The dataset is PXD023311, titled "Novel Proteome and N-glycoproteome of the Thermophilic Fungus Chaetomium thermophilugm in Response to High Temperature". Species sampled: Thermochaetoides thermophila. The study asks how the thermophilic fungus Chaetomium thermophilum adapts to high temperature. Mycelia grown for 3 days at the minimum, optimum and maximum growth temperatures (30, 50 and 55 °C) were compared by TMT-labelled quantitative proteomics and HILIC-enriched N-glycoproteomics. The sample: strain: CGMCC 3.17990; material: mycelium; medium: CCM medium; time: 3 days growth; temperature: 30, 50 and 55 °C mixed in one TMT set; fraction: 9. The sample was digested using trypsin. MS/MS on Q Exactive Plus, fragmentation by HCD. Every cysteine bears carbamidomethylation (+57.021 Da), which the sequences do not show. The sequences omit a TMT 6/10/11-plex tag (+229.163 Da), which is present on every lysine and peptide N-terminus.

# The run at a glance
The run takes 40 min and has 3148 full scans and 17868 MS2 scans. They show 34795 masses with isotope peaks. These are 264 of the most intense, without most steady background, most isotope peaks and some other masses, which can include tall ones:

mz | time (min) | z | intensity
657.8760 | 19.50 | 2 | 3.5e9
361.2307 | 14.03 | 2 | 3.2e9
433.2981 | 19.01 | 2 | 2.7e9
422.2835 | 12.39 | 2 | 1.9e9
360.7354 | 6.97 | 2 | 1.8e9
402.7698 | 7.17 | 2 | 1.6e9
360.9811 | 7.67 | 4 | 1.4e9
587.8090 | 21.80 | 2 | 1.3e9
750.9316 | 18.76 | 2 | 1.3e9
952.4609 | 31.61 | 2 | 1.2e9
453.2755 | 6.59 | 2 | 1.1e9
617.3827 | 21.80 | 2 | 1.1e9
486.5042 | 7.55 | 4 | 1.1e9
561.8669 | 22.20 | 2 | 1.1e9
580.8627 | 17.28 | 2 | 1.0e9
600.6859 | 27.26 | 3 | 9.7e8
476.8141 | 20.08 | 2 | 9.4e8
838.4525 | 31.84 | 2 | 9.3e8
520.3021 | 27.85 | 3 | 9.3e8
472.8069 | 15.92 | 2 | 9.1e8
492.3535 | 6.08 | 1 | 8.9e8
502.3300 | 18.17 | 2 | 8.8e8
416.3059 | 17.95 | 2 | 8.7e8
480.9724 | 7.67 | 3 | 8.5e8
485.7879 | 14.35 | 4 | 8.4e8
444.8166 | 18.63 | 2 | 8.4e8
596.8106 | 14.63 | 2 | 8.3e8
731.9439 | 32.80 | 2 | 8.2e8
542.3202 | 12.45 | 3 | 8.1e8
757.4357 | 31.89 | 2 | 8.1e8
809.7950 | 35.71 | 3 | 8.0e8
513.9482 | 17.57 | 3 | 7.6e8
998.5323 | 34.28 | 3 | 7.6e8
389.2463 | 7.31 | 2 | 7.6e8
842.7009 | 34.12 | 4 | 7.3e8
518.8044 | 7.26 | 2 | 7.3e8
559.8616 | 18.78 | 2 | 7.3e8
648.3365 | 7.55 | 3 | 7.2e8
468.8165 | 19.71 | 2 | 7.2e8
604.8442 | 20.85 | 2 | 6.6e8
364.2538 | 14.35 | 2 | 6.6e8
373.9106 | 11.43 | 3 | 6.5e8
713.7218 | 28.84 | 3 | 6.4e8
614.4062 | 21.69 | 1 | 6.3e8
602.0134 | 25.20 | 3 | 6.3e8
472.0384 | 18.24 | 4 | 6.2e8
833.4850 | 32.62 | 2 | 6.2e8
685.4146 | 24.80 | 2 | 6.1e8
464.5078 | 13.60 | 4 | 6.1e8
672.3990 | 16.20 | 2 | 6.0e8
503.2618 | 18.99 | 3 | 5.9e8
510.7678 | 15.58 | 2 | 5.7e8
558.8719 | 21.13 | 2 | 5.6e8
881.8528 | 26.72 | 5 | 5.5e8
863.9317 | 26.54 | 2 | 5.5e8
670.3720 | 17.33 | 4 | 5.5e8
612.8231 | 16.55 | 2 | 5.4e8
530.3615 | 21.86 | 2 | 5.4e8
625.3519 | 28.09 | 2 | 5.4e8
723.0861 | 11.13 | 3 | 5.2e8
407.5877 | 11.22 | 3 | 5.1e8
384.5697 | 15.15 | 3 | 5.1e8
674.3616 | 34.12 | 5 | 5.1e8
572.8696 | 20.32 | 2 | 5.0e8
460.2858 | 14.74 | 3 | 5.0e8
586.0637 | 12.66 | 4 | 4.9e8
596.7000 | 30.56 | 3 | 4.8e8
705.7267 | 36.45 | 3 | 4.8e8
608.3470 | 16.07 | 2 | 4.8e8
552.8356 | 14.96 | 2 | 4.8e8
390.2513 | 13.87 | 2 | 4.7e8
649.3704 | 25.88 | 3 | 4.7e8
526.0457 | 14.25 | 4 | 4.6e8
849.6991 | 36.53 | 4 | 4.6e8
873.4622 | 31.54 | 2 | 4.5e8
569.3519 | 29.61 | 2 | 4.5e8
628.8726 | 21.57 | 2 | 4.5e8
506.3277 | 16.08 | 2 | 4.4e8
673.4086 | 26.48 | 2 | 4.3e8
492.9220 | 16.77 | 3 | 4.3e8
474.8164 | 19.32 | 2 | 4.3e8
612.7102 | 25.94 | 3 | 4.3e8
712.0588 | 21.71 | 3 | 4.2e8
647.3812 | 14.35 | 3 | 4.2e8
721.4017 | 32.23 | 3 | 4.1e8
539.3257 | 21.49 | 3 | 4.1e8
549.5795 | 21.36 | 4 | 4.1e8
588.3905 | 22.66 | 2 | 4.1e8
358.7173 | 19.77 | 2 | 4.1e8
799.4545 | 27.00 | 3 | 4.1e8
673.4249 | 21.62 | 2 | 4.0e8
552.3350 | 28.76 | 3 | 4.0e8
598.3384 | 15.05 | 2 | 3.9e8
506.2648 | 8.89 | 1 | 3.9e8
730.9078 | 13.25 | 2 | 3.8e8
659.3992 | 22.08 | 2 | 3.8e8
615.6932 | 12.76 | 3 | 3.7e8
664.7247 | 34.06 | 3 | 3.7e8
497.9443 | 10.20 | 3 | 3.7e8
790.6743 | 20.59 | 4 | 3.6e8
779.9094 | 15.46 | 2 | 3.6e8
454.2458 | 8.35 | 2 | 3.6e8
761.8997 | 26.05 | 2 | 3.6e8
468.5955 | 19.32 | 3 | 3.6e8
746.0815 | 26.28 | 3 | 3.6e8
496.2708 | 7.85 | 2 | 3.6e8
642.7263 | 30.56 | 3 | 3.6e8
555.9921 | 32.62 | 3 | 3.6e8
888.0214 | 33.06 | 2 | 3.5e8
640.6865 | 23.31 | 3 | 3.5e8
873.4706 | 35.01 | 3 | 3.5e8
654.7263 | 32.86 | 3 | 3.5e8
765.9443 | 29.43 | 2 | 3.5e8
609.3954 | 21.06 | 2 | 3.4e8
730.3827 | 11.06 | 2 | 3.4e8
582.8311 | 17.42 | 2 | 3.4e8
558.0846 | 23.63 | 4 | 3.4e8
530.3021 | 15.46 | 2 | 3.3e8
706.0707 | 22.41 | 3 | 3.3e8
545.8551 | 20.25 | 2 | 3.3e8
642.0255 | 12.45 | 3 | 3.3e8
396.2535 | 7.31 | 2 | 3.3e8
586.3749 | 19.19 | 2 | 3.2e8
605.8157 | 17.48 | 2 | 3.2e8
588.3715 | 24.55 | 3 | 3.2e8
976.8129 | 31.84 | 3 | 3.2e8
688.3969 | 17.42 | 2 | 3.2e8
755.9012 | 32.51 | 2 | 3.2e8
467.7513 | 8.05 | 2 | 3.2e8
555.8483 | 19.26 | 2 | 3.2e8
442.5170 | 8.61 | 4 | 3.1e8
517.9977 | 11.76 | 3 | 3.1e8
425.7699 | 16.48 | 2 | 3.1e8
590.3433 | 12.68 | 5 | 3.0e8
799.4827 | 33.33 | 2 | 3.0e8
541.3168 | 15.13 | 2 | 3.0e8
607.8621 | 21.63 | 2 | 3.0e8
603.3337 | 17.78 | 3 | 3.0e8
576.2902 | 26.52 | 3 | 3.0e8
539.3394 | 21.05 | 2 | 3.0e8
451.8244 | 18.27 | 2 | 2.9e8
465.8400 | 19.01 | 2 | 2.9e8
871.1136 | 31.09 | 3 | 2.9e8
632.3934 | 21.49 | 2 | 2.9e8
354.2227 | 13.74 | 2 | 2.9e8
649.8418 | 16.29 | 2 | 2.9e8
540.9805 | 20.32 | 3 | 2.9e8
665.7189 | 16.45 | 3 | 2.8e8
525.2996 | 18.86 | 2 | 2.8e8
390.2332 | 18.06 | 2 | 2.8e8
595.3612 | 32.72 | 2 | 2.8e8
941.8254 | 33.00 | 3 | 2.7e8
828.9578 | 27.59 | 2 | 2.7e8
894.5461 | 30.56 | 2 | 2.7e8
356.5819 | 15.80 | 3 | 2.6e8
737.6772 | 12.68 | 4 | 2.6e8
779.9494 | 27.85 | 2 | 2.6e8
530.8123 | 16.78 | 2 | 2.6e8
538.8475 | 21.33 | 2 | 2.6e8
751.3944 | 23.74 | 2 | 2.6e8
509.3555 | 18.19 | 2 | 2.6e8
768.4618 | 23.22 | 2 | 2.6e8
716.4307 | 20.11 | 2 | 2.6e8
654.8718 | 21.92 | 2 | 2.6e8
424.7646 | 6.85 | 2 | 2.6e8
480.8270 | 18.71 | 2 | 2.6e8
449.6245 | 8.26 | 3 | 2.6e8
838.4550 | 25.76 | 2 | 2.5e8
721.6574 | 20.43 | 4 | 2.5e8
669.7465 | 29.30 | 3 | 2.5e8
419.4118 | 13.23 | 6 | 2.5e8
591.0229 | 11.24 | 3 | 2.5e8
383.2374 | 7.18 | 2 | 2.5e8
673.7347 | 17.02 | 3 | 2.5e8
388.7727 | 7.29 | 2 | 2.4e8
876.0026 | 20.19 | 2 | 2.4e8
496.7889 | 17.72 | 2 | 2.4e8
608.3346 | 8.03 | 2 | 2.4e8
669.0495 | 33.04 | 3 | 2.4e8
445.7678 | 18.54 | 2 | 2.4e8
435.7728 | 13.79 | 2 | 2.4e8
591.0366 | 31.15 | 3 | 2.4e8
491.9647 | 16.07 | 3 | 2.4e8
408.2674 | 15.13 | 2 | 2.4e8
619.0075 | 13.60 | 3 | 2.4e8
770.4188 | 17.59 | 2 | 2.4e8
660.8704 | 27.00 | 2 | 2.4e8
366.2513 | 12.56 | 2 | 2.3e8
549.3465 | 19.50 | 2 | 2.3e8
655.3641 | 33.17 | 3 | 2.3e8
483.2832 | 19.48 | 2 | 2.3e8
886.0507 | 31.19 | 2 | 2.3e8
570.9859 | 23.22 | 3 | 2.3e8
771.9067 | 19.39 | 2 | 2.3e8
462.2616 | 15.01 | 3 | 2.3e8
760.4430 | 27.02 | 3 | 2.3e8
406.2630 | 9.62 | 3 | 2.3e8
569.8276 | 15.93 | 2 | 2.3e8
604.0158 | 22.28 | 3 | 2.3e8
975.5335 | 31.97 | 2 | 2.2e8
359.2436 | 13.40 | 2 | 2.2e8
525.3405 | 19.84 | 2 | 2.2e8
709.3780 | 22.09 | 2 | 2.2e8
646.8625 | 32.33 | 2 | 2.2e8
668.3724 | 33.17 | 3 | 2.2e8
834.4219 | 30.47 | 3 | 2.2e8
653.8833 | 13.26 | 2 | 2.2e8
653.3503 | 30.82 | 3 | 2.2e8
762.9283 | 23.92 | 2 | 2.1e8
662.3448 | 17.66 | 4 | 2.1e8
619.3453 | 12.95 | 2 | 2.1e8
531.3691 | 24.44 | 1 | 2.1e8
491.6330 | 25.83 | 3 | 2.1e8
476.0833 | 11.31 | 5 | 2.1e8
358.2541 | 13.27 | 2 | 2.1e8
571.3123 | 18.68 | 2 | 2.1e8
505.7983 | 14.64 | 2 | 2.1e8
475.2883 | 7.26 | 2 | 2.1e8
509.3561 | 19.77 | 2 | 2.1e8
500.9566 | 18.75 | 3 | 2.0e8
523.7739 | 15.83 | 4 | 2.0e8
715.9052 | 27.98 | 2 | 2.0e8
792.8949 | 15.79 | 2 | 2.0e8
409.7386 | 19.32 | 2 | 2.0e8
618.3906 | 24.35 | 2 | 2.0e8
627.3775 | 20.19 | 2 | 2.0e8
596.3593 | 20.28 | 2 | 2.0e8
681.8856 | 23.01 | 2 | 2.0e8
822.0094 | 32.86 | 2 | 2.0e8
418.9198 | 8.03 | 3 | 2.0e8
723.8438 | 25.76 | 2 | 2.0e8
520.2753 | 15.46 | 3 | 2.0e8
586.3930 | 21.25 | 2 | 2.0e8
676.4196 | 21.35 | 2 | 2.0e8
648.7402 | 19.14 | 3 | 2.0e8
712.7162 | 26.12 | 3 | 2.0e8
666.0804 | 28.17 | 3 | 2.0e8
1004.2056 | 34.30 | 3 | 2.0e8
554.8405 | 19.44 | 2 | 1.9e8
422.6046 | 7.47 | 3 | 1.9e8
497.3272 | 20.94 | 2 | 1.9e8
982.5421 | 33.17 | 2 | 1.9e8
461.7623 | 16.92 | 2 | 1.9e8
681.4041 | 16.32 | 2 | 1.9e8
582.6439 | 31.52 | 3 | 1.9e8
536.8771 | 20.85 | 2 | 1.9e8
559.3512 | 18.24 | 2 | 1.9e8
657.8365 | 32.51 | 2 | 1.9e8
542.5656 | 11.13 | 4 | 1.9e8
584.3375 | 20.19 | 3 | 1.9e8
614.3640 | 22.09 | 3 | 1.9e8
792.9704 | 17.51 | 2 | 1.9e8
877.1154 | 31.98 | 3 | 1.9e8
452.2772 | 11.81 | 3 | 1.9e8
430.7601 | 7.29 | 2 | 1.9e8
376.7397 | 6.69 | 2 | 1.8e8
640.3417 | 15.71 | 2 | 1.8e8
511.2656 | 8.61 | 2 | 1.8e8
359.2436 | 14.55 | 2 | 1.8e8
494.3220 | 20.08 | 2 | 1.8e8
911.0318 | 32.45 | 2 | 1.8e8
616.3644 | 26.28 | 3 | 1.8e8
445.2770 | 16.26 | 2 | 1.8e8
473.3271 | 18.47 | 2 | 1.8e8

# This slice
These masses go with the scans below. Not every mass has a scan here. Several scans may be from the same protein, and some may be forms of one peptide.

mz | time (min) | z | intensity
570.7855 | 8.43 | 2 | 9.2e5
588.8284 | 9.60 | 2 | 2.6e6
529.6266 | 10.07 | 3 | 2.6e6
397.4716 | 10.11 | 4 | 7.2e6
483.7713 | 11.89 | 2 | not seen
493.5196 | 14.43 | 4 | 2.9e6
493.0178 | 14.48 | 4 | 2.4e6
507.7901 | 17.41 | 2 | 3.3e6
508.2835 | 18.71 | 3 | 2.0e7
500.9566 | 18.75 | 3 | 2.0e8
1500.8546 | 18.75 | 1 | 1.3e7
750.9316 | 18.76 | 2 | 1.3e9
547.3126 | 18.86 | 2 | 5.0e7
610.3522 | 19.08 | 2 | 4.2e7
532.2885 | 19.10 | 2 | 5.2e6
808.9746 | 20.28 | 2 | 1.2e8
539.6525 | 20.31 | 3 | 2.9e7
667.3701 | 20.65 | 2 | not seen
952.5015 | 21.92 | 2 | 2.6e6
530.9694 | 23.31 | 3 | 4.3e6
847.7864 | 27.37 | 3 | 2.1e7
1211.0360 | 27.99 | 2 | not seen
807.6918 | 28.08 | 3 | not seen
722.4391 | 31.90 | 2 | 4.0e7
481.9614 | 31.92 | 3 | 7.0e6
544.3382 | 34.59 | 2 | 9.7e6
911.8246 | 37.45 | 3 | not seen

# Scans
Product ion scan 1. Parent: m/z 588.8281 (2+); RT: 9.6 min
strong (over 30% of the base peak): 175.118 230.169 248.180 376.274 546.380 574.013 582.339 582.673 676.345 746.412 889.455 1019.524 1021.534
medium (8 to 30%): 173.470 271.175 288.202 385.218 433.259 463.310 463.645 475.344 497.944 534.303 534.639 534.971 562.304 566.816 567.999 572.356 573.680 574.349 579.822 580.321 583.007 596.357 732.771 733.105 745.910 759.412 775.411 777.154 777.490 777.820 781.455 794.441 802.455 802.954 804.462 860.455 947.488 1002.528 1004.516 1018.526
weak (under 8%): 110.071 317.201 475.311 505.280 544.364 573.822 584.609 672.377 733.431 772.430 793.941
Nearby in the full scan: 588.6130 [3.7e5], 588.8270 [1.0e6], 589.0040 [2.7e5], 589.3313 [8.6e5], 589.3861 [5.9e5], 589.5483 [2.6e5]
Annotated peaks: 175.118 y1, 230.169 cleaved tag, 271.175 y2-NH3, 288.202 y2, 317.201 b1, 385.218 y3-NH3, 505.280 b3, 534.303 a4, 562.304 b4, 579.822 p-H2O^2, 580.321 p-NH3^2, 672.377 y6, 676.345 b5, 759.412 y7, 775.411 b6, 860.455 y8, 889.455 b7
Likeliest peptide: STSGNVNLR
Est. probability: 0.99
Other contenders: none in contention

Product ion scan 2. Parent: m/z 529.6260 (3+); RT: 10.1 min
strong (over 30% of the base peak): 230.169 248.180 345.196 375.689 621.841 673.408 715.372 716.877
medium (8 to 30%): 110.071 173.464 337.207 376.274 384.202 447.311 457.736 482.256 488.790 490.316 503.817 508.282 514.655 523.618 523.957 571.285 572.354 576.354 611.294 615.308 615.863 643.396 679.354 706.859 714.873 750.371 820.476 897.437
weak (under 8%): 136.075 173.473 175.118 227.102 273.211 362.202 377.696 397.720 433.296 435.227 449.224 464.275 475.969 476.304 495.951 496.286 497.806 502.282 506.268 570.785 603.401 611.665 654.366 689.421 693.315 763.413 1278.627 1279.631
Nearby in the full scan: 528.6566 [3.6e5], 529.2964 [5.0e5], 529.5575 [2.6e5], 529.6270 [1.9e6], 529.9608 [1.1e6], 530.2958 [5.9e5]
Annotated peaks: 110.071 immonium H, 227.102 internal PE, 230.169 cleaved tag, 337.207 y4^2, 345.196 b1, 375.689 b4-NH3^2, 376.274 y1, 384.202 b4^2, 447.311 y2, 449.224 b5-NH3^2, 457.736 b5^2, 482.256 b2, 488.790 y6^2, 506.268 b6^2, 523.618 p-H2O^3, 523.957 p-NH3^3, 570.785 b7^2, 571.285 b7^2 iso1, 576.354 y3, 611.294 b3, 621.841 y8^2, 673.408 y4, 750.371 b4-NH3, 820.476 y5, 897.437 b5-NH3
Likeliest peptide: DHERFPEAK
Est. probability: 0.99
Other contenders: none in contention

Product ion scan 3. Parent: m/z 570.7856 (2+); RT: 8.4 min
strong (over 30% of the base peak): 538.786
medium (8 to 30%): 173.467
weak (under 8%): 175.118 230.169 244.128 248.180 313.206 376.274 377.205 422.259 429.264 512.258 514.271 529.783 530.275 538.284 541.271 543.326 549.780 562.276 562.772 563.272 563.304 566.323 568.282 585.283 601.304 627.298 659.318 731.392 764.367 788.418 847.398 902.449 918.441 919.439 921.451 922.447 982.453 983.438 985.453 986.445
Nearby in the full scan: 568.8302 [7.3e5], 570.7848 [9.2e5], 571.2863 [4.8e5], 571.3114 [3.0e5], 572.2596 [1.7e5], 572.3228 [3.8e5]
Annotated peaks: 175.118 y1, 230.169 cleaved tag, 377.205 b1, 514.271 y5, 538.786 p-CH4SO^2, 562.276 p-NH3^2, 563.304 b3-CH4SO, 601.304 y6, 627.298 b3, 731.392 b5-CH4SO, 764.367 y7, 902.449 b7-CH4SO
Likeliest peptide: M[+15.9949]YSPAGNR
Est. probability: 0.75
Other contenders: none in contention

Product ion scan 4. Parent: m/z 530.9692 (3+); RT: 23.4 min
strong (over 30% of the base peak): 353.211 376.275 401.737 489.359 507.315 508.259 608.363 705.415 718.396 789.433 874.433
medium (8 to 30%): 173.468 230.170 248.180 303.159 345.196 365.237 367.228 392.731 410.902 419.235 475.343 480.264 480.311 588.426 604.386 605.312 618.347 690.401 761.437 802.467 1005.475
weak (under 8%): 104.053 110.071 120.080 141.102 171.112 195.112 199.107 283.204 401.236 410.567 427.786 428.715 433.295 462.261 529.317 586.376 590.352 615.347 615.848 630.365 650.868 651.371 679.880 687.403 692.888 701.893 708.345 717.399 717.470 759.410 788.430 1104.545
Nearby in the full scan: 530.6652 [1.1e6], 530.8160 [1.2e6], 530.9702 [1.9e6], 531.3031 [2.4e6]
Annotated peaks: 104.053 immonium M, 171.112 internal PT-CO, 195.112 internal PP, 199.107 internal PT, 230.170 cleaved tag, 345.196 b1, 353.211 y4^2, 376.275 y1, 392.731 y5-H2O^2, 401.737 y5^2, 480.264 a2, 507.315 y2, 508.259 b2, 590.352 y3-H2O, 605.312 b3, 608.363 y3, 615.347 y9-NH3^2, 687.403 y4-H2O, 690.401 a4, 705.415 y4, 718.396 b4, 761.437 a5, 789.433 b5, 802.467 y5
Likeliest peptide: DYPLAPPTMK
Est. probability: 0.99
Other contenders: none in contention
Probably mixed in: EIGTEDMVIK (3+), giving 489.359 y2, 529.317 b3, 588.426 y3, 630.365 b4, 759.410 b5, 874.433 b6, 1005.475 b7, 1104.545 b8

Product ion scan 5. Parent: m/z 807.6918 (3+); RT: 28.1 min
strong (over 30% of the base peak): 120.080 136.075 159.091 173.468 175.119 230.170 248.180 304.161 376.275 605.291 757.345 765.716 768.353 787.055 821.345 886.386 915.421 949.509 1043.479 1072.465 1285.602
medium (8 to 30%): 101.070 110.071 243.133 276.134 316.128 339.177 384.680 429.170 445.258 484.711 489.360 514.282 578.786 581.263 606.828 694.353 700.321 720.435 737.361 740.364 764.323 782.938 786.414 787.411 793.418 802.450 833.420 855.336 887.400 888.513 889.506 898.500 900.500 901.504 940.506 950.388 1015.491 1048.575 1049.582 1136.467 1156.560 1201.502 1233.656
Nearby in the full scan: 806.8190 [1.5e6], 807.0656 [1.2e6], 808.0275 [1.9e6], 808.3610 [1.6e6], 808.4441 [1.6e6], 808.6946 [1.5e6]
Annotated peaks: 101.070 immonium Q, 120.080 immonium F, 136.075 immonium Y, 159.091 immonium W, 175.119 y1, 230.170 cleaved tag, 243.133 internal LE, 276.134 internal FQ, 304.161 y2, 316.128 internal EW, 445.258 b2, 605.291 b3, 700.321 y6-CH4SO, 757.345 y7-CH4SO, 764.323 y6, 768.353 b4, 821.345 y7, 886.386 y8-CH4SO, 915.421 b5, 950.388 y8, 1015.491 a6, 1043.479 b6, 1072.465 y9-CH4SO, 1136.467 y9, 1156.560 b7, 1201.502 y10-CH4SO, 1285.602 b8
Likeliest peptide: SQCYFQLEWEGPTM[+15.9949]DER
Est. probability: 0.99
Other contenders: none in contention

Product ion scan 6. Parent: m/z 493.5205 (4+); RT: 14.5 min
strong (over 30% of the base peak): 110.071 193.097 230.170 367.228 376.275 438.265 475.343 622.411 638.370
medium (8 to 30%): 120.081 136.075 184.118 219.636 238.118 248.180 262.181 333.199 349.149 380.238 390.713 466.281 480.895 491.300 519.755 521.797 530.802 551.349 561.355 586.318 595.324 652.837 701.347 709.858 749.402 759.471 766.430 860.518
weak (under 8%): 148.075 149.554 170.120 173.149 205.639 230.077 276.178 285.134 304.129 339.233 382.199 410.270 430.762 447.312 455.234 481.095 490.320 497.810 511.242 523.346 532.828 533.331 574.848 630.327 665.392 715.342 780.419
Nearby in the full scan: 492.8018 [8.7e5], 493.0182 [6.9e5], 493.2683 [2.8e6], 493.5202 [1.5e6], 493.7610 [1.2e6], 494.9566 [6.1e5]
Annotated peaks: 110.071 immonium H, 120.081 immonium F, 184.118 b1^2, 219.636 b2^2, 230.077 internal ND, 230.170 cleaved tag, 276.178 b3^2, 285.134 internal HF, 333.199 b4^2, 339.233 a1, 367.228 b1, 376.275 y1, 380.238 y4^2, 382.199 b5-NH3^2, 390.713 b5^2, 410.270 a2, 430.762 y5^2, 438.265 b2, 455.234 b6^2, 466.281 y6^2, 475.343 y2, 511.242 b7-NH3^2, 519.755 b7^2, 521.797 y7-H2O^2, 530.802 y7^2, 551.349 b3, 586.318 y8-H2O^2, 595.324 y8^2, 622.411 y3, 652.837 y9^2, 665.392 b4, 701.347 y10-NH3^2, 709.858 y10^2, 759.471 y4, 780.419 b5, 860.518 y5
Likeliest peptide: HALNDEEATHFVK at M+2
Est. probability: 0.99
Other contenders: none in contention

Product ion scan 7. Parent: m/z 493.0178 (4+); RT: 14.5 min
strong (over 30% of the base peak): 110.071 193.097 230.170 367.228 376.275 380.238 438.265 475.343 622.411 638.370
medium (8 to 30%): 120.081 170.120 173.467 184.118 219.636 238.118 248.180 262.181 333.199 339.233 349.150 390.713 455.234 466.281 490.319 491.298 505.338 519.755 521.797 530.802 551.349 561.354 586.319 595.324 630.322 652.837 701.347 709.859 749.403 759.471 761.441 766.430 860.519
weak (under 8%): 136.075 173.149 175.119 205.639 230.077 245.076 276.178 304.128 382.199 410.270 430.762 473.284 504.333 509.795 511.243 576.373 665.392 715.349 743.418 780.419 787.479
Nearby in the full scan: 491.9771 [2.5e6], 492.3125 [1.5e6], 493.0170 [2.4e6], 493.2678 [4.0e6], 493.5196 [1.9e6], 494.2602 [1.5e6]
Annotated peaks: 110.071 immonium H, 120.081 immonium F, 184.118 b1^2, 219.636 b2^2, 230.077 internal ND, 230.170 cleaved tag, 245.076 internal DE, 276.178 b3^2, 333.199 b4^2, 339.233 a1, 367.228 b1, 376.275 y1, 380.238 y4^2, 382.199 b5-NH3^2, 390.713 b5^2, 410.270 a2, 430.762 y5^2, 438.265 b2, 455.234 b6^2, 466.281 y6^2, 475.343 y2, 511.243 b7-NH3^2, 519.755 b7^2, 521.797 y7-H2O^2, 530.802 y7^2, 551.349 b3, 586.319 y8-H2O^2, 595.324 y8^2, 622.411 y3, 652.837 y9^2, 665.392 b4, 701.347 y10-NH3^2, 709.859 y10^2, 759.471 y4, 780.419 b5, 860.519 y5
Likeliest peptide: HALNDEEATHFVK
Est. probability: 0.99
Other contenders: none in contention

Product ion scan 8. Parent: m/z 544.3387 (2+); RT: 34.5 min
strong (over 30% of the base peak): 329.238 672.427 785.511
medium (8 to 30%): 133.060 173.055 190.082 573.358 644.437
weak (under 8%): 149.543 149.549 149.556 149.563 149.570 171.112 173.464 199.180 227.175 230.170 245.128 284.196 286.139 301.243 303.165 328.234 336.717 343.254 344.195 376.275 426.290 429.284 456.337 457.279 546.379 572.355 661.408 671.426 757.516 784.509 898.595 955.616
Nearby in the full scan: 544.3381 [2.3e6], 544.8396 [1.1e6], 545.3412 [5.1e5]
Annotated peaks: 133.060 y1, 171.112 internal LG, 173.055 y2-NH3, 190.082 y2, 199.180 internal IL-CO, 227.175 internal IL, 230.170 cleaved tag, 245.128 internal PF, 284.196 internal ILG, 286.139 y3-NH3, 301.243 a1, 303.165 y3, 329.238 b1, 344.195 internal PFV, 426.290 b2, 457.279 internal PFVI, 573.358 b3, 672.427 b4, 757.516 a5, 785.511 b5, 898.595 b6, 955.616 b7
Likeliest peptide: VPFVILGN
Est. probability: 0.99
Other contenders: none in contention

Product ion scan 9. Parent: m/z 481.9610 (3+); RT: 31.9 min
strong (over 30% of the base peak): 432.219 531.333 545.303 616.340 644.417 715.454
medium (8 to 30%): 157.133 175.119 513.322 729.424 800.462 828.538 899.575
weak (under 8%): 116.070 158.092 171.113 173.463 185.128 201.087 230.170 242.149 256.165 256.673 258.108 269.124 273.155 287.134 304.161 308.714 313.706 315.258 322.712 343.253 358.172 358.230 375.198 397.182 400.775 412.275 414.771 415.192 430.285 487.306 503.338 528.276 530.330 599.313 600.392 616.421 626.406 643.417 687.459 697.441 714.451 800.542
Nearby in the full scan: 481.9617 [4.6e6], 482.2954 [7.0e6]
Annotated peaks: 157.133 internal IA-CO, 158.092 y1-NH3, 171.113 internal LG, 175.119 y1, 185.128 internal IA, 201.087 internal AE, 230.170 cleaved tag, 242.149 internal ALG, 256.165 internal ALA, 258.108 internal GAE, 273.155 y5^2, 287.134 y2-NH3, 304.161 y2, 315.258 a1, 343.253 b1, 358.172 y3-NH3, 375.198 y3, 412.275 b2-H2O, 415.192 y4-NH3, 430.285 b2, 432.219 y4, 503.338 a3, 513.322 b3-H2O, 528.276 y5-NH3, 531.333 b3, 545.303 y5, 599.313 y6-NH3, 616.340 y6, 616.421 a4, 626.406 b4-H2O, 644.417 b4, 687.459 a5, 697.441 b5-H2O, 715.454 b5, 729.424 y7, 800.462 y8, 800.542 a6, 828.538 b6, 899.575 b7
Likeliest peptide: LSTIALALGAER
Est. probability: 0.99
Other contenders: none in contention

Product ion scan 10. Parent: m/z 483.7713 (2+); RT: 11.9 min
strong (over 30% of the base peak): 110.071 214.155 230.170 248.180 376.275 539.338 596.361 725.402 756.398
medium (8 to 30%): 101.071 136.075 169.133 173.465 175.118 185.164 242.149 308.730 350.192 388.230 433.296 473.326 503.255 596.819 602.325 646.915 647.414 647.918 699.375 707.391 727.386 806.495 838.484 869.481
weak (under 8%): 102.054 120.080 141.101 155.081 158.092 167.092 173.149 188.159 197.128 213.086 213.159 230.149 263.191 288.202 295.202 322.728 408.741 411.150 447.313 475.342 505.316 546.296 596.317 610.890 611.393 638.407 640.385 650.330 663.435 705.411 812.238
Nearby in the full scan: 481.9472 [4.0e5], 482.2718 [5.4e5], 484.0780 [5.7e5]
Annotated peaks: no ion series assigned
Likeliest peptide: not identified

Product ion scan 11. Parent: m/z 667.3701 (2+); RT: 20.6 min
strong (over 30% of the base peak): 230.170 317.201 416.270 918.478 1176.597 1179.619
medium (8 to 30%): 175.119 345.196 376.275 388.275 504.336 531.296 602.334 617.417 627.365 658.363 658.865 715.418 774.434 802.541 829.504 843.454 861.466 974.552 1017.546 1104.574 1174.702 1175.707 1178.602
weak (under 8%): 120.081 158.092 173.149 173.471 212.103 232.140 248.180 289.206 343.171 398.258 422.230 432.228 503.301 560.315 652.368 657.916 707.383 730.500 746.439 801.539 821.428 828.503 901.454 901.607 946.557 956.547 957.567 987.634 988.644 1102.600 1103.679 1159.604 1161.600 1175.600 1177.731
Annotated peaks: 120.081 immonium F, 158.092 y1-NH3, 175.119 y1, 212.103 internal PN, 230.170 cleaved tag, 232.140 y2, 289.206 a1, 317.201 b1, 343.171 y3-NH3, 388.275 a2, 398.258 b2-H2O, 416.270 b2, 560.315 y5, 627.365 b4, 658.363 p-H2O^2, 658.865 p-NH3^2, 707.383 y6, 746.439 a5, 774.434 b5, 821.428 y7, 843.454 b6-H2O, 861.466 b6, 901.454 y8-NH3, 918.478 y8, 946.557 a7, 956.547 b7-H2O, 974.552 b7, 1017.546 y9, 1102.600 b8
Likeliest peptide: SVPNFSLQGR
Est. probability: 0.99
Other contenders: none in contention

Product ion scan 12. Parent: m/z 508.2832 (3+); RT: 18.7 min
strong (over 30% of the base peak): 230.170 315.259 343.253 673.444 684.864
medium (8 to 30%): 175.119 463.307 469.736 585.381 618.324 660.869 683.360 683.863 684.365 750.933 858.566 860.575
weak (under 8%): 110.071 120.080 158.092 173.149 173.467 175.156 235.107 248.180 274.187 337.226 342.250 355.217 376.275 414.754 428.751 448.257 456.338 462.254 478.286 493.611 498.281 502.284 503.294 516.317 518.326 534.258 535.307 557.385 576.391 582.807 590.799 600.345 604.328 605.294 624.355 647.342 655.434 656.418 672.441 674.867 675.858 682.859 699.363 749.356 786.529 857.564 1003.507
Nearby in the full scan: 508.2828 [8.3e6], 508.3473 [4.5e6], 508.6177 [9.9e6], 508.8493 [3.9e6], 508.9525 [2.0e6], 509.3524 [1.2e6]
Annotated peaks: no ion series assigned
Likeliest peptide: no reliable match

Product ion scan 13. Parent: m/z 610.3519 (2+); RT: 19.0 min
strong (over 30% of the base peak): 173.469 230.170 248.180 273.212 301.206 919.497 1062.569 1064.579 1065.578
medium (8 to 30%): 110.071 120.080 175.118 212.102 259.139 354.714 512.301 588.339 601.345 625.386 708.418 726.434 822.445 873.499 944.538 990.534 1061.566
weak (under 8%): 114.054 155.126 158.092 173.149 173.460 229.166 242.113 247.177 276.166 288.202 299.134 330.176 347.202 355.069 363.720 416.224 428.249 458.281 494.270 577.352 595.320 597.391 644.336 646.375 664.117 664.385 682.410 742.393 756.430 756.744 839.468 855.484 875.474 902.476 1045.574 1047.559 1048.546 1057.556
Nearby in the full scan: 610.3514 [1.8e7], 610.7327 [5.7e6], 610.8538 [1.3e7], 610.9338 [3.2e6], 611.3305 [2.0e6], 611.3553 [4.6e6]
Annotated peaks: 120.080 immonium F, 158.092 y1-NH3, 175.118 y1, 212.102 internal PN, 230.170 cleaved tag, 259.139 y2-NH3, 273.212 a1, 276.166 y2, 301.206 b1, 330.176 y3-NH3, 347.202 y3, 494.270 y4, 512.301 b3, 595.320 y5, 597.391 a4, 601.345 p-H2O^2, 625.386 b4, 644.336 internal PNITFA, 726.434 b5, 822.445 y7, 855.484 b6-H2O, 873.499 b6, 902.476 y8-NH3, 919.497 y8, 944.538 b7
Likeliest peptide: APNITFATR
Est. probability: 0.99
Other contenders: none in contention

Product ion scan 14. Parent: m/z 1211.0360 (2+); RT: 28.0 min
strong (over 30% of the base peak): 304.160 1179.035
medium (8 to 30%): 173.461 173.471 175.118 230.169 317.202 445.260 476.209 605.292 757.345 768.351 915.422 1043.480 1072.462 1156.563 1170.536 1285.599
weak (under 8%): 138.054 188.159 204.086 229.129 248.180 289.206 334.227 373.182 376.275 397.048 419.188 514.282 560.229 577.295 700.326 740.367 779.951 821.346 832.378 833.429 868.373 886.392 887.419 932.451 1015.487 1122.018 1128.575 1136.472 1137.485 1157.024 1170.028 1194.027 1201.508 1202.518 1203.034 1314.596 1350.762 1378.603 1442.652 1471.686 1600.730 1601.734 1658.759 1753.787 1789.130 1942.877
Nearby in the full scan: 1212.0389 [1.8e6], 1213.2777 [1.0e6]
The same neutral mass as scan 5, in a different charge state and at about the same time. The peaks in common include scan 5's b5, b6, b7, b8, y1, y2, y7 and y9.
Annotated peaks: 175.118 y1, 230.169 cleaved tag, 289.206 a1, 304.160 y2, 317.202 b1, 419.188 y3, 445.260 b2, 560.229 y9-NH3^2, 577.295 a3, 605.292 b3, 700.326 y6-CH4SO, 757.345 y7-CH4SO, 768.351 b4, 821.346 y7, 886.392 y8-CH4SO, 915.422 b5, 1015.487 a6, 1043.480 b6, 1072.462 y9-CH4SO, 1128.575 a7, 1136.472 y9, 1137.485 y9 iso1, 1156.563 b7, 1179.035 p-CH4SO^2, 1201.508 y10-CH4SO, 1202.518 p-NH3^2, 1285.599 b8, 1314.596 y11-CH4SO, 1378.603 y11, 1442.652 y12-CH4SO, 1471.686 b9, 1600.730 b10, 1601.734 b10 iso1
Likeliest peptide: SQCYFQLEWEGPTM[+15.9949]DER
Est. probability: 0.99
Other contenders: none in contention

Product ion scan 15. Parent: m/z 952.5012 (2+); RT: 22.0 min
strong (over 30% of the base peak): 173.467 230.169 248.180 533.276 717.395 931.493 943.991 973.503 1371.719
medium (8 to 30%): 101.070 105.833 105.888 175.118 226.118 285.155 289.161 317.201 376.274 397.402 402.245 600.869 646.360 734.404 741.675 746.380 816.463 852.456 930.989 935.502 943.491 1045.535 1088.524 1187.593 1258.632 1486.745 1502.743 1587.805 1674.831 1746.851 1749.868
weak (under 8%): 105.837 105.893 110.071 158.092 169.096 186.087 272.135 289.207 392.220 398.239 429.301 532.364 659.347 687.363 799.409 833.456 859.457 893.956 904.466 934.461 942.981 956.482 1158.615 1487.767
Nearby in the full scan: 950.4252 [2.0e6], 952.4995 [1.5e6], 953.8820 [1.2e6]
Annotated peaks: 158.092 y1-NH3, 175.118 y1, 230.169 cleaved tag, 272.135 y3-NH3, 289.161 y3, 289.207 a1, 317.201 b1, 402.245 y4, 533.276 b3, 646.360 b4, 659.347 y7, 717.395 b5, 746.380 y8, 816.463 b6, 859.457 y9, 931.493 b7, 943.491 p-H2O^2, 943.991 p-NH3^2, 956.482 y10-NH3, 973.503 y10, 1045.535 b8, 1088.524 y11, 1158.615 b9, 1187.593 y12, 1258.632 y13, 1371.719 y14, 1486.745 y15, 1502.743 b13, 1587.805 y16
Likeliest peptide: STDLAVDNLSGAEIGGR
Est. probability: 0.99
Other contenders: none in contention

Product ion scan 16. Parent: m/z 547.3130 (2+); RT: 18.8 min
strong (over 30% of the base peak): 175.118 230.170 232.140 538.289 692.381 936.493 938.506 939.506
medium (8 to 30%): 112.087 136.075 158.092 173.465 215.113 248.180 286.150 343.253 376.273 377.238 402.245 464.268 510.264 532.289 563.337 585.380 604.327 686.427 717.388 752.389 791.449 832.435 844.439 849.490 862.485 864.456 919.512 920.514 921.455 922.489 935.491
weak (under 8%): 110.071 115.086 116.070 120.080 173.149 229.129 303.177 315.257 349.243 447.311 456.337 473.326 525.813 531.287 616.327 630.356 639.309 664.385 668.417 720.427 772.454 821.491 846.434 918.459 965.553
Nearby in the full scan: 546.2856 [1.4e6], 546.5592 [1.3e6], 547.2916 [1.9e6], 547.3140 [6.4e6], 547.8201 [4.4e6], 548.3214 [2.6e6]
Annotated peaks: 112.087 immonium R-NH3, 120.080 immonium F, 158.092 y1-NH3, 175.118 y1, 215.113 y2-NH3, 230.170 cleaved tag, 232.140 y2, 286.150 y3-NH3, 303.177 y3, 349.243 a1, 377.238 b1, 402.245 y4, 464.268 b2, 531.287 y5, 563.337 b3, 630.356 y6, 664.385 a4, 692.381 b4, 717.388 y7, 791.449 b5, 862.485 b6, 919.512 b7, 920.514 b7 iso1
Likeliest peptide: FSVEVAGR
Est. probability: 0.99
Other contenders: none in contention

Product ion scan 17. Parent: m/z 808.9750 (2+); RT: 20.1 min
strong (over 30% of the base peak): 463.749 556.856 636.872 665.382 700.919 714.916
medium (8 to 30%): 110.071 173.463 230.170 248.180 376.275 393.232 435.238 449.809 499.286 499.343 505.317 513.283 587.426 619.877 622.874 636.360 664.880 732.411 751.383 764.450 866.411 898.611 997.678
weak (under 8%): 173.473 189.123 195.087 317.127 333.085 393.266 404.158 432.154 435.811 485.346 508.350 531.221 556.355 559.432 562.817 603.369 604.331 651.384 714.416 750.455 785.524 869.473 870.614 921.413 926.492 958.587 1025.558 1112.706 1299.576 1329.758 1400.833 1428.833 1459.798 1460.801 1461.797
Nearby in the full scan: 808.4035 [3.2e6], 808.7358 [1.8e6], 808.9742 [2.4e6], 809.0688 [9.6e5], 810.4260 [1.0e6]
Annotated peaks: 189.123 y2, 230.170 cleaved tag, 317.127 internal CGV, 333.085 internal DCG, 432.154 internal VDCG, 499.343 b5^2, 556.856 b6^2, 559.432 a1, 587.426 b1, 636.872 b7^2, 665.382 b8^2, 714.916 b9^2, 764.450 b10^2, 785.524 b3, 870.614 a4, 898.611 b4, 997.678 b5, 1112.706 b6, 1329.758 b8, 1400.833 a9, 1428.833 b9
Likeliest peptide: KPTIVDCGVVA
Est. probability: 0.99
Other contenders: none in contention

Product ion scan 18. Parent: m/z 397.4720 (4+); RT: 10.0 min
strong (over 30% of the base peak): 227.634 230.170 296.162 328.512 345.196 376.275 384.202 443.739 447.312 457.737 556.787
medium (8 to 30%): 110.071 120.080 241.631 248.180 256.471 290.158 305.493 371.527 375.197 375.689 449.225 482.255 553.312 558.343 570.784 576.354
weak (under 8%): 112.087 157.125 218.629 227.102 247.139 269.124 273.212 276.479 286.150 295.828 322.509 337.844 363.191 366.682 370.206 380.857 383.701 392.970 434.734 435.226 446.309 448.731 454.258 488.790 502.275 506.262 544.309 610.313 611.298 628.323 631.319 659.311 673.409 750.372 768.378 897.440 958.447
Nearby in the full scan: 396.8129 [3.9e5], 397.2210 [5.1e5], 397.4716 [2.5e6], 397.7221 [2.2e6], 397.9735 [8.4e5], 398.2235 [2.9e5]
Same neutral mass as scan 2, in a different charge state and at about the same time. The peaks in common include scan 2's b5^2, b6^2, b7^2, y1, y2, y3, y4 and y6^2.
Annotated peaks: 110.071 immonium H, 112.087 immonium R-NH3, 120.080 immonium F, 227.102 internal PE, 230.170 cleaved tag, 241.631 b2^2, 256.471 b4^3, 286.150 internal ER, 305.493 b5^3, 337.844 b6^3, 345.196 b1, 375.197 b4-H2O^2, 375.689 b4-NH3^2, 376.275 y1, 380.857 b7^3, 384.202 b4^2, 392.970 p-H2O^4, 447.312 y2, 448.731 b5-H2O^2, 449.225 b5-NH3^2, 454.258 a2, 457.737 b5^2, 482.255 b2, 488.790 y6^2, 506.262 b6^2, 544.309 y7-H2O^2, 553.312 y7^2, 558.343 y3-H2O, 570.784 b7^2, 576.354 y3, 611.298 b3, 673.409 y4, 750.372 b4-NH3, 897.440 b5-NH3
Likeliest peptide: DHERFPEAK
Est. probability: 0.99
Other contenders: none in contention

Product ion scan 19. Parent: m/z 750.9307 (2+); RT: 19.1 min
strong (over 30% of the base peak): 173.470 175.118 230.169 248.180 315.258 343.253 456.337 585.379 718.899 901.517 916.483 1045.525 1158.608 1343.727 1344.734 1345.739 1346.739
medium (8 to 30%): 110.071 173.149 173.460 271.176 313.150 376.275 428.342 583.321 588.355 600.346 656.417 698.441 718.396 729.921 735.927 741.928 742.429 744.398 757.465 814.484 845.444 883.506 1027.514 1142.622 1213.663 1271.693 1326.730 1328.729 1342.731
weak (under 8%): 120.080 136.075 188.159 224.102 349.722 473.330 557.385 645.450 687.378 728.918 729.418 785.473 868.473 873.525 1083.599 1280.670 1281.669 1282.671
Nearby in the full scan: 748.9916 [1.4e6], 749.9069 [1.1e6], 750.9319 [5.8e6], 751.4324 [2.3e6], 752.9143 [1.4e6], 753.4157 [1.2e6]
Annotated peaks: 175.118 y1, 230.169 cleaved tag, 271.176 y2-NH3, 313.150 internal PSGA, 315.258 a1, 343.253 b1, 428.342 a2, 456.337 b2, 557.385 a3, 583.321 y6-NH3, 585.379 b3, 600.346 y6, 656.417 b4, 687.378 y7, 741.928 p-H2O^2, 742.429 p-H2O^2 iso1, 744.398 y8, 757.465 b5, 814.484 b6, 845.444 y9, 873.525 a7, 883.506 b7-H2O, 901.517 b7, 916.483 y10, 1027.514 y11-H2O, 1045.525 y11, 1142.622 b10, 1158.608 y12, 1213.663 b11
Likeliest peptide: LIEATGSPSGAIR
Est. probability: 0.99
Other contenders: none in contention

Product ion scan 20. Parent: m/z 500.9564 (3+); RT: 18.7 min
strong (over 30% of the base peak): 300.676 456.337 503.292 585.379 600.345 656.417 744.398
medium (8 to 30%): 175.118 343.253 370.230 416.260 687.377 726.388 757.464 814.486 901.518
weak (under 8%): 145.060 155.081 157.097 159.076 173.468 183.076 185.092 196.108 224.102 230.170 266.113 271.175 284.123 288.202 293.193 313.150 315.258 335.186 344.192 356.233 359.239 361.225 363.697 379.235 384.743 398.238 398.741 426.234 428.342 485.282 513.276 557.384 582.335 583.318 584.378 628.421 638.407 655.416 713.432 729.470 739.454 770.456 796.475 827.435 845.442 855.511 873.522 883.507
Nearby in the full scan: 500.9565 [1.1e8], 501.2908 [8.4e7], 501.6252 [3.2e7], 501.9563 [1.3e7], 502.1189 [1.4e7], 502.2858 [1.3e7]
Same neutral mass as scan 19, at another charge and at about the same time. Shared peaks include that scan's b5, b6, b7, y1, y6, y7, y8 and y9.
Annotated peaks: 145.060 internal GS, 157.097 internal SP-CO, 159.076 internal TG, 175.118 y1, 185.092 internal SP, 230.170 cleaved tag, 271.175 y2-NH3, 288.202 y2, 300.676 y6^2, 313.150 internal PSGA, 315.258 a1, 335.186 y7-H2O^2, 343.253 b1, 344.192 y7^2, 359.239 y3, 363.697 y8-H2O^2, 416.260 y4, 426.234 internal PSGAI, 428.342 a2, 456.337 b2, 485.282 y5-H2O, 503.292 y5, 557.384 a3, 582.335 y6-H2O, 583.318 y6-NH3, 585.379 b3, 600.345 y6, 628.421 a4, 638.407 b4-H2O, 656.417 b4, 687.377 y7, 726.388 y8-H2O, 729.470 a5, 739.454 b5-H2O, 744.398 y8, 757.464 b5, 796.475 b6-H2O, 814.486 b6, 827.435 y9-H2O, 845.442 y9, 873.522 a7, 883.507 b7-H2O, 901.518 b7
Likeliest peptide: LIEATGSPSGAIR
Est. probability: 0.99
Other contenders: none in contention

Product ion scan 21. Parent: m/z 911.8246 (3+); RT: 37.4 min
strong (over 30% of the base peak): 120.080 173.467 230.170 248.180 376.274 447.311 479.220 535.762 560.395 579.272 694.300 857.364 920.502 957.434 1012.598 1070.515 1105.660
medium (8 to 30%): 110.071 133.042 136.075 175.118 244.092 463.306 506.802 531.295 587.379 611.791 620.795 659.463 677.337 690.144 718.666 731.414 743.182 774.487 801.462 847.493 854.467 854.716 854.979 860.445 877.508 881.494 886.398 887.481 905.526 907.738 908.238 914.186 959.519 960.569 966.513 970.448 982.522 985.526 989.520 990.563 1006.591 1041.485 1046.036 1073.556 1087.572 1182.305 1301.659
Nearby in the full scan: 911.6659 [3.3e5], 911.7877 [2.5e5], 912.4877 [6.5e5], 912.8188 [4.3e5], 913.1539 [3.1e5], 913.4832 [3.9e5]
Annotated peaks: 120.080 immonium F, 133.042 immonium C(cam), 230.170 cleaved tag, 376.274 y1, 447.311 y2, 560.395 y3, 659.463 y4, 774.487 y5, 886.398 b5, 905.526 y6, 957.434 b6, 1070.515 b7
Likeliest peptide: M[+15.9949]TTCFAISTLASVVTMDVIAK
Est. probability: 0.99
Other contenders: none in contention

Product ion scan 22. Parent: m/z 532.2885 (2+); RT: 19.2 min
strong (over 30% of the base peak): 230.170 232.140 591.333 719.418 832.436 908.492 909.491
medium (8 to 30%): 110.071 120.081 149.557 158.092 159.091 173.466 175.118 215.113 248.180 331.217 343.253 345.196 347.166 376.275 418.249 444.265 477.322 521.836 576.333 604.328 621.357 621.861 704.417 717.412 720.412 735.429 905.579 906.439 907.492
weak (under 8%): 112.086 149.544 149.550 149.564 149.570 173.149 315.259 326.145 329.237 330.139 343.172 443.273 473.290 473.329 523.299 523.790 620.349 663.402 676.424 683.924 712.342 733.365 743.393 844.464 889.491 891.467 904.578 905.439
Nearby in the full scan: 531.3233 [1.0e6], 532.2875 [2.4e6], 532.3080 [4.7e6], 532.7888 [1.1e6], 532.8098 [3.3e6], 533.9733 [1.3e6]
Annotated peaks: 112.086 immonium R-NH3, 158.092 y1-NH3, 159.091 immonium W, 175.118 y1, 215.113 y2-NH3, 230.170 cleaved tag, 232.140 y2, 330.139 y3-NH3, 331.217 b1, 347.166 y3, 418.249 b2, 576.333 a3, 604.328 b3, 717.412 b4, 733.365 y6, 832.436 b5
Likeliest peptide: TSWLDGR
Est. probability: 0.99
Other contenders: none in contention
Probably mixed in: DVFLQGR (2+), giving 444.265 b2, 591.333 b3, 620.349 y5, 704.417 b4, 719.418 y6, 889.491 b6

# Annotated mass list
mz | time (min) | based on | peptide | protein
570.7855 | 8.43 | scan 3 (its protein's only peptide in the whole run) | M[+15.9949]YSPAGNR (uncertain) | PHD-type domain-containing protein (G0S6H6), if the peptide is right (rests on one peptide)
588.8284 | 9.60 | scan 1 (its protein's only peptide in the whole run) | STSGNVNLR | Brix domain-containing protein (G0S732) (rests on one peptide)
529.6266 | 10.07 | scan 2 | DHERFPEAK | Small COPII coat GTPase SAR1 (G0S5B2)
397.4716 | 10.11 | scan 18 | DHERFPEAK | Small COPII coat GTPase SAR1 (G0S5B2)
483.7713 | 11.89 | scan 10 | not assigned | -
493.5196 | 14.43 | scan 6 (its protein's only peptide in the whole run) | HALNDEEATHFVK at M+2 | RNA helicase (G0S9V9) (rests on one peptide)
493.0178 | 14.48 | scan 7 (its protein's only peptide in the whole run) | HALNDEEATHFVK | RNA helicase (G0S9V9) (rests on one peptide)
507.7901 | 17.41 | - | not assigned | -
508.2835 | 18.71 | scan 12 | not assigned | -
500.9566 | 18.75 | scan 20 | LIEATGSPSGAIR | Peptidyl-prolyl cis-trans isomerase (G0SBZ8)
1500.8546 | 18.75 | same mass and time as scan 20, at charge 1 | LIEATGSPSGAIR | Peptidyl-prolyl cis-trans isomerase (G0SBZ8)
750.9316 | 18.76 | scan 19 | LIEATGSPSGAIR | Peptidyl-prolyl cis-trans isomerase (G0SBZ8)
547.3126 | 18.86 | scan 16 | FSVEVAGR | L-type lectin-like domain-containing protein (G0S5M0)
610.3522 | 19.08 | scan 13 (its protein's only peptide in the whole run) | APNITFATR | Histone transcription regulator 3 homolog (G0S723) (rests on one peptide)
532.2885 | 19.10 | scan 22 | TSWLDGR | Peptidyl-prolyl cis-trans isomerase (G0SBZ8)
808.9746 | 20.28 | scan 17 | KPTIVDCGVVA | Peptidyl-prolyl cis-trans isomerase (G0SBZ8)
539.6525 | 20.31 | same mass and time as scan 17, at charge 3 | KPTIVDCGVVA | Peptidyl-prolyl cis-trans isomerase (G0SBZ8)
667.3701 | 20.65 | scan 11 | SVPNFSLQGR | L-type lectin-like domain-containing protein (G0S5M0)
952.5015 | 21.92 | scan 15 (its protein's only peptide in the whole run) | STDLAVDNLSGAEIGGR | RRM domain-containing protein (G0S0S0) (rests on one peptide)
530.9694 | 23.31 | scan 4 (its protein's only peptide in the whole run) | DYPLAPPTMK | E2 ubiquitin-conjugating enzyme (G0SG68) (rests on one peptide)
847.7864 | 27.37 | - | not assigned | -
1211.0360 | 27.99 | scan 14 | SQCYFQLEWEGPTM[+15.9949]DER | Peptidyl-prolyl cis-trans isomerase (G0SBZ8)
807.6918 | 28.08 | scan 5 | SQCYFQLEWEGPTM[+15.9949]DER | Peptidyl-prolyl cis-trans isomerase (G0SBZ8)
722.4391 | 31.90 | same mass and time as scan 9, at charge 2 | LSTIALALGAER | Phosphatase PP2A regulatory subunit A/Splicing factor 3B subunit 1-like HEAT repeat domain-containing protein (G0S6I9)
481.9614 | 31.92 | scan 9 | LSTIALALGAER | Phosphatase PP2A regulatory subunit A/Splicing factor 3B subunit 1-like HEAT repeat domain-containing protein (G0S6I9)
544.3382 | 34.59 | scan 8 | VPFVILGN | Small COPII coat GTPase SAR1 (G0S5B2)
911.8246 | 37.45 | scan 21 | M[+15.9949]TTCFAISTLASVVTMDVIAK | Phosphatase PP2A regulatory subunit A/Splicing factor 3B subunit 1-like HEAT repeat domain-containing protein (G0S6I9)

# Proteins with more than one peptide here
- Scans 2, 8 and 18: 2 peptides of Small COPII coat GTPase SAR1 (CTHT_0024190, G0S5B2, Chaetomium thermophilum). These scans cover residues 99-107 and 122-129 of its 852 residues.
- Scans 5, 14, 17, 19, 20 and 22: 4 peptides of Peptidyl-prolyl cis-trans isomerase (CTHT_0055370, G0SBZ8, Chaetomium thermophilum). These scans cover residues 51-67, 180-186, 204-216 and 220-230 of its 230 residues.
- Scans 9 and 21: 2 peptides of Phosphatase PP2A regulatory subunit A/Splicing factor 3B subunit 1-like HEAT repeat domain-containing protein (CTHT_0026380, G0S6I9, Chaetomium thermophilum). These scans cover residues 35-46 and 486-506 of its 612 residues.
- Scans 11 and 16: 2 peptides of L-type lectin-like domain-containing protein (CTHT_0024750, G0S5M0, Chaetomium thermophilum). These scans cover residues 41-50 and 191-198 of its 453 residues.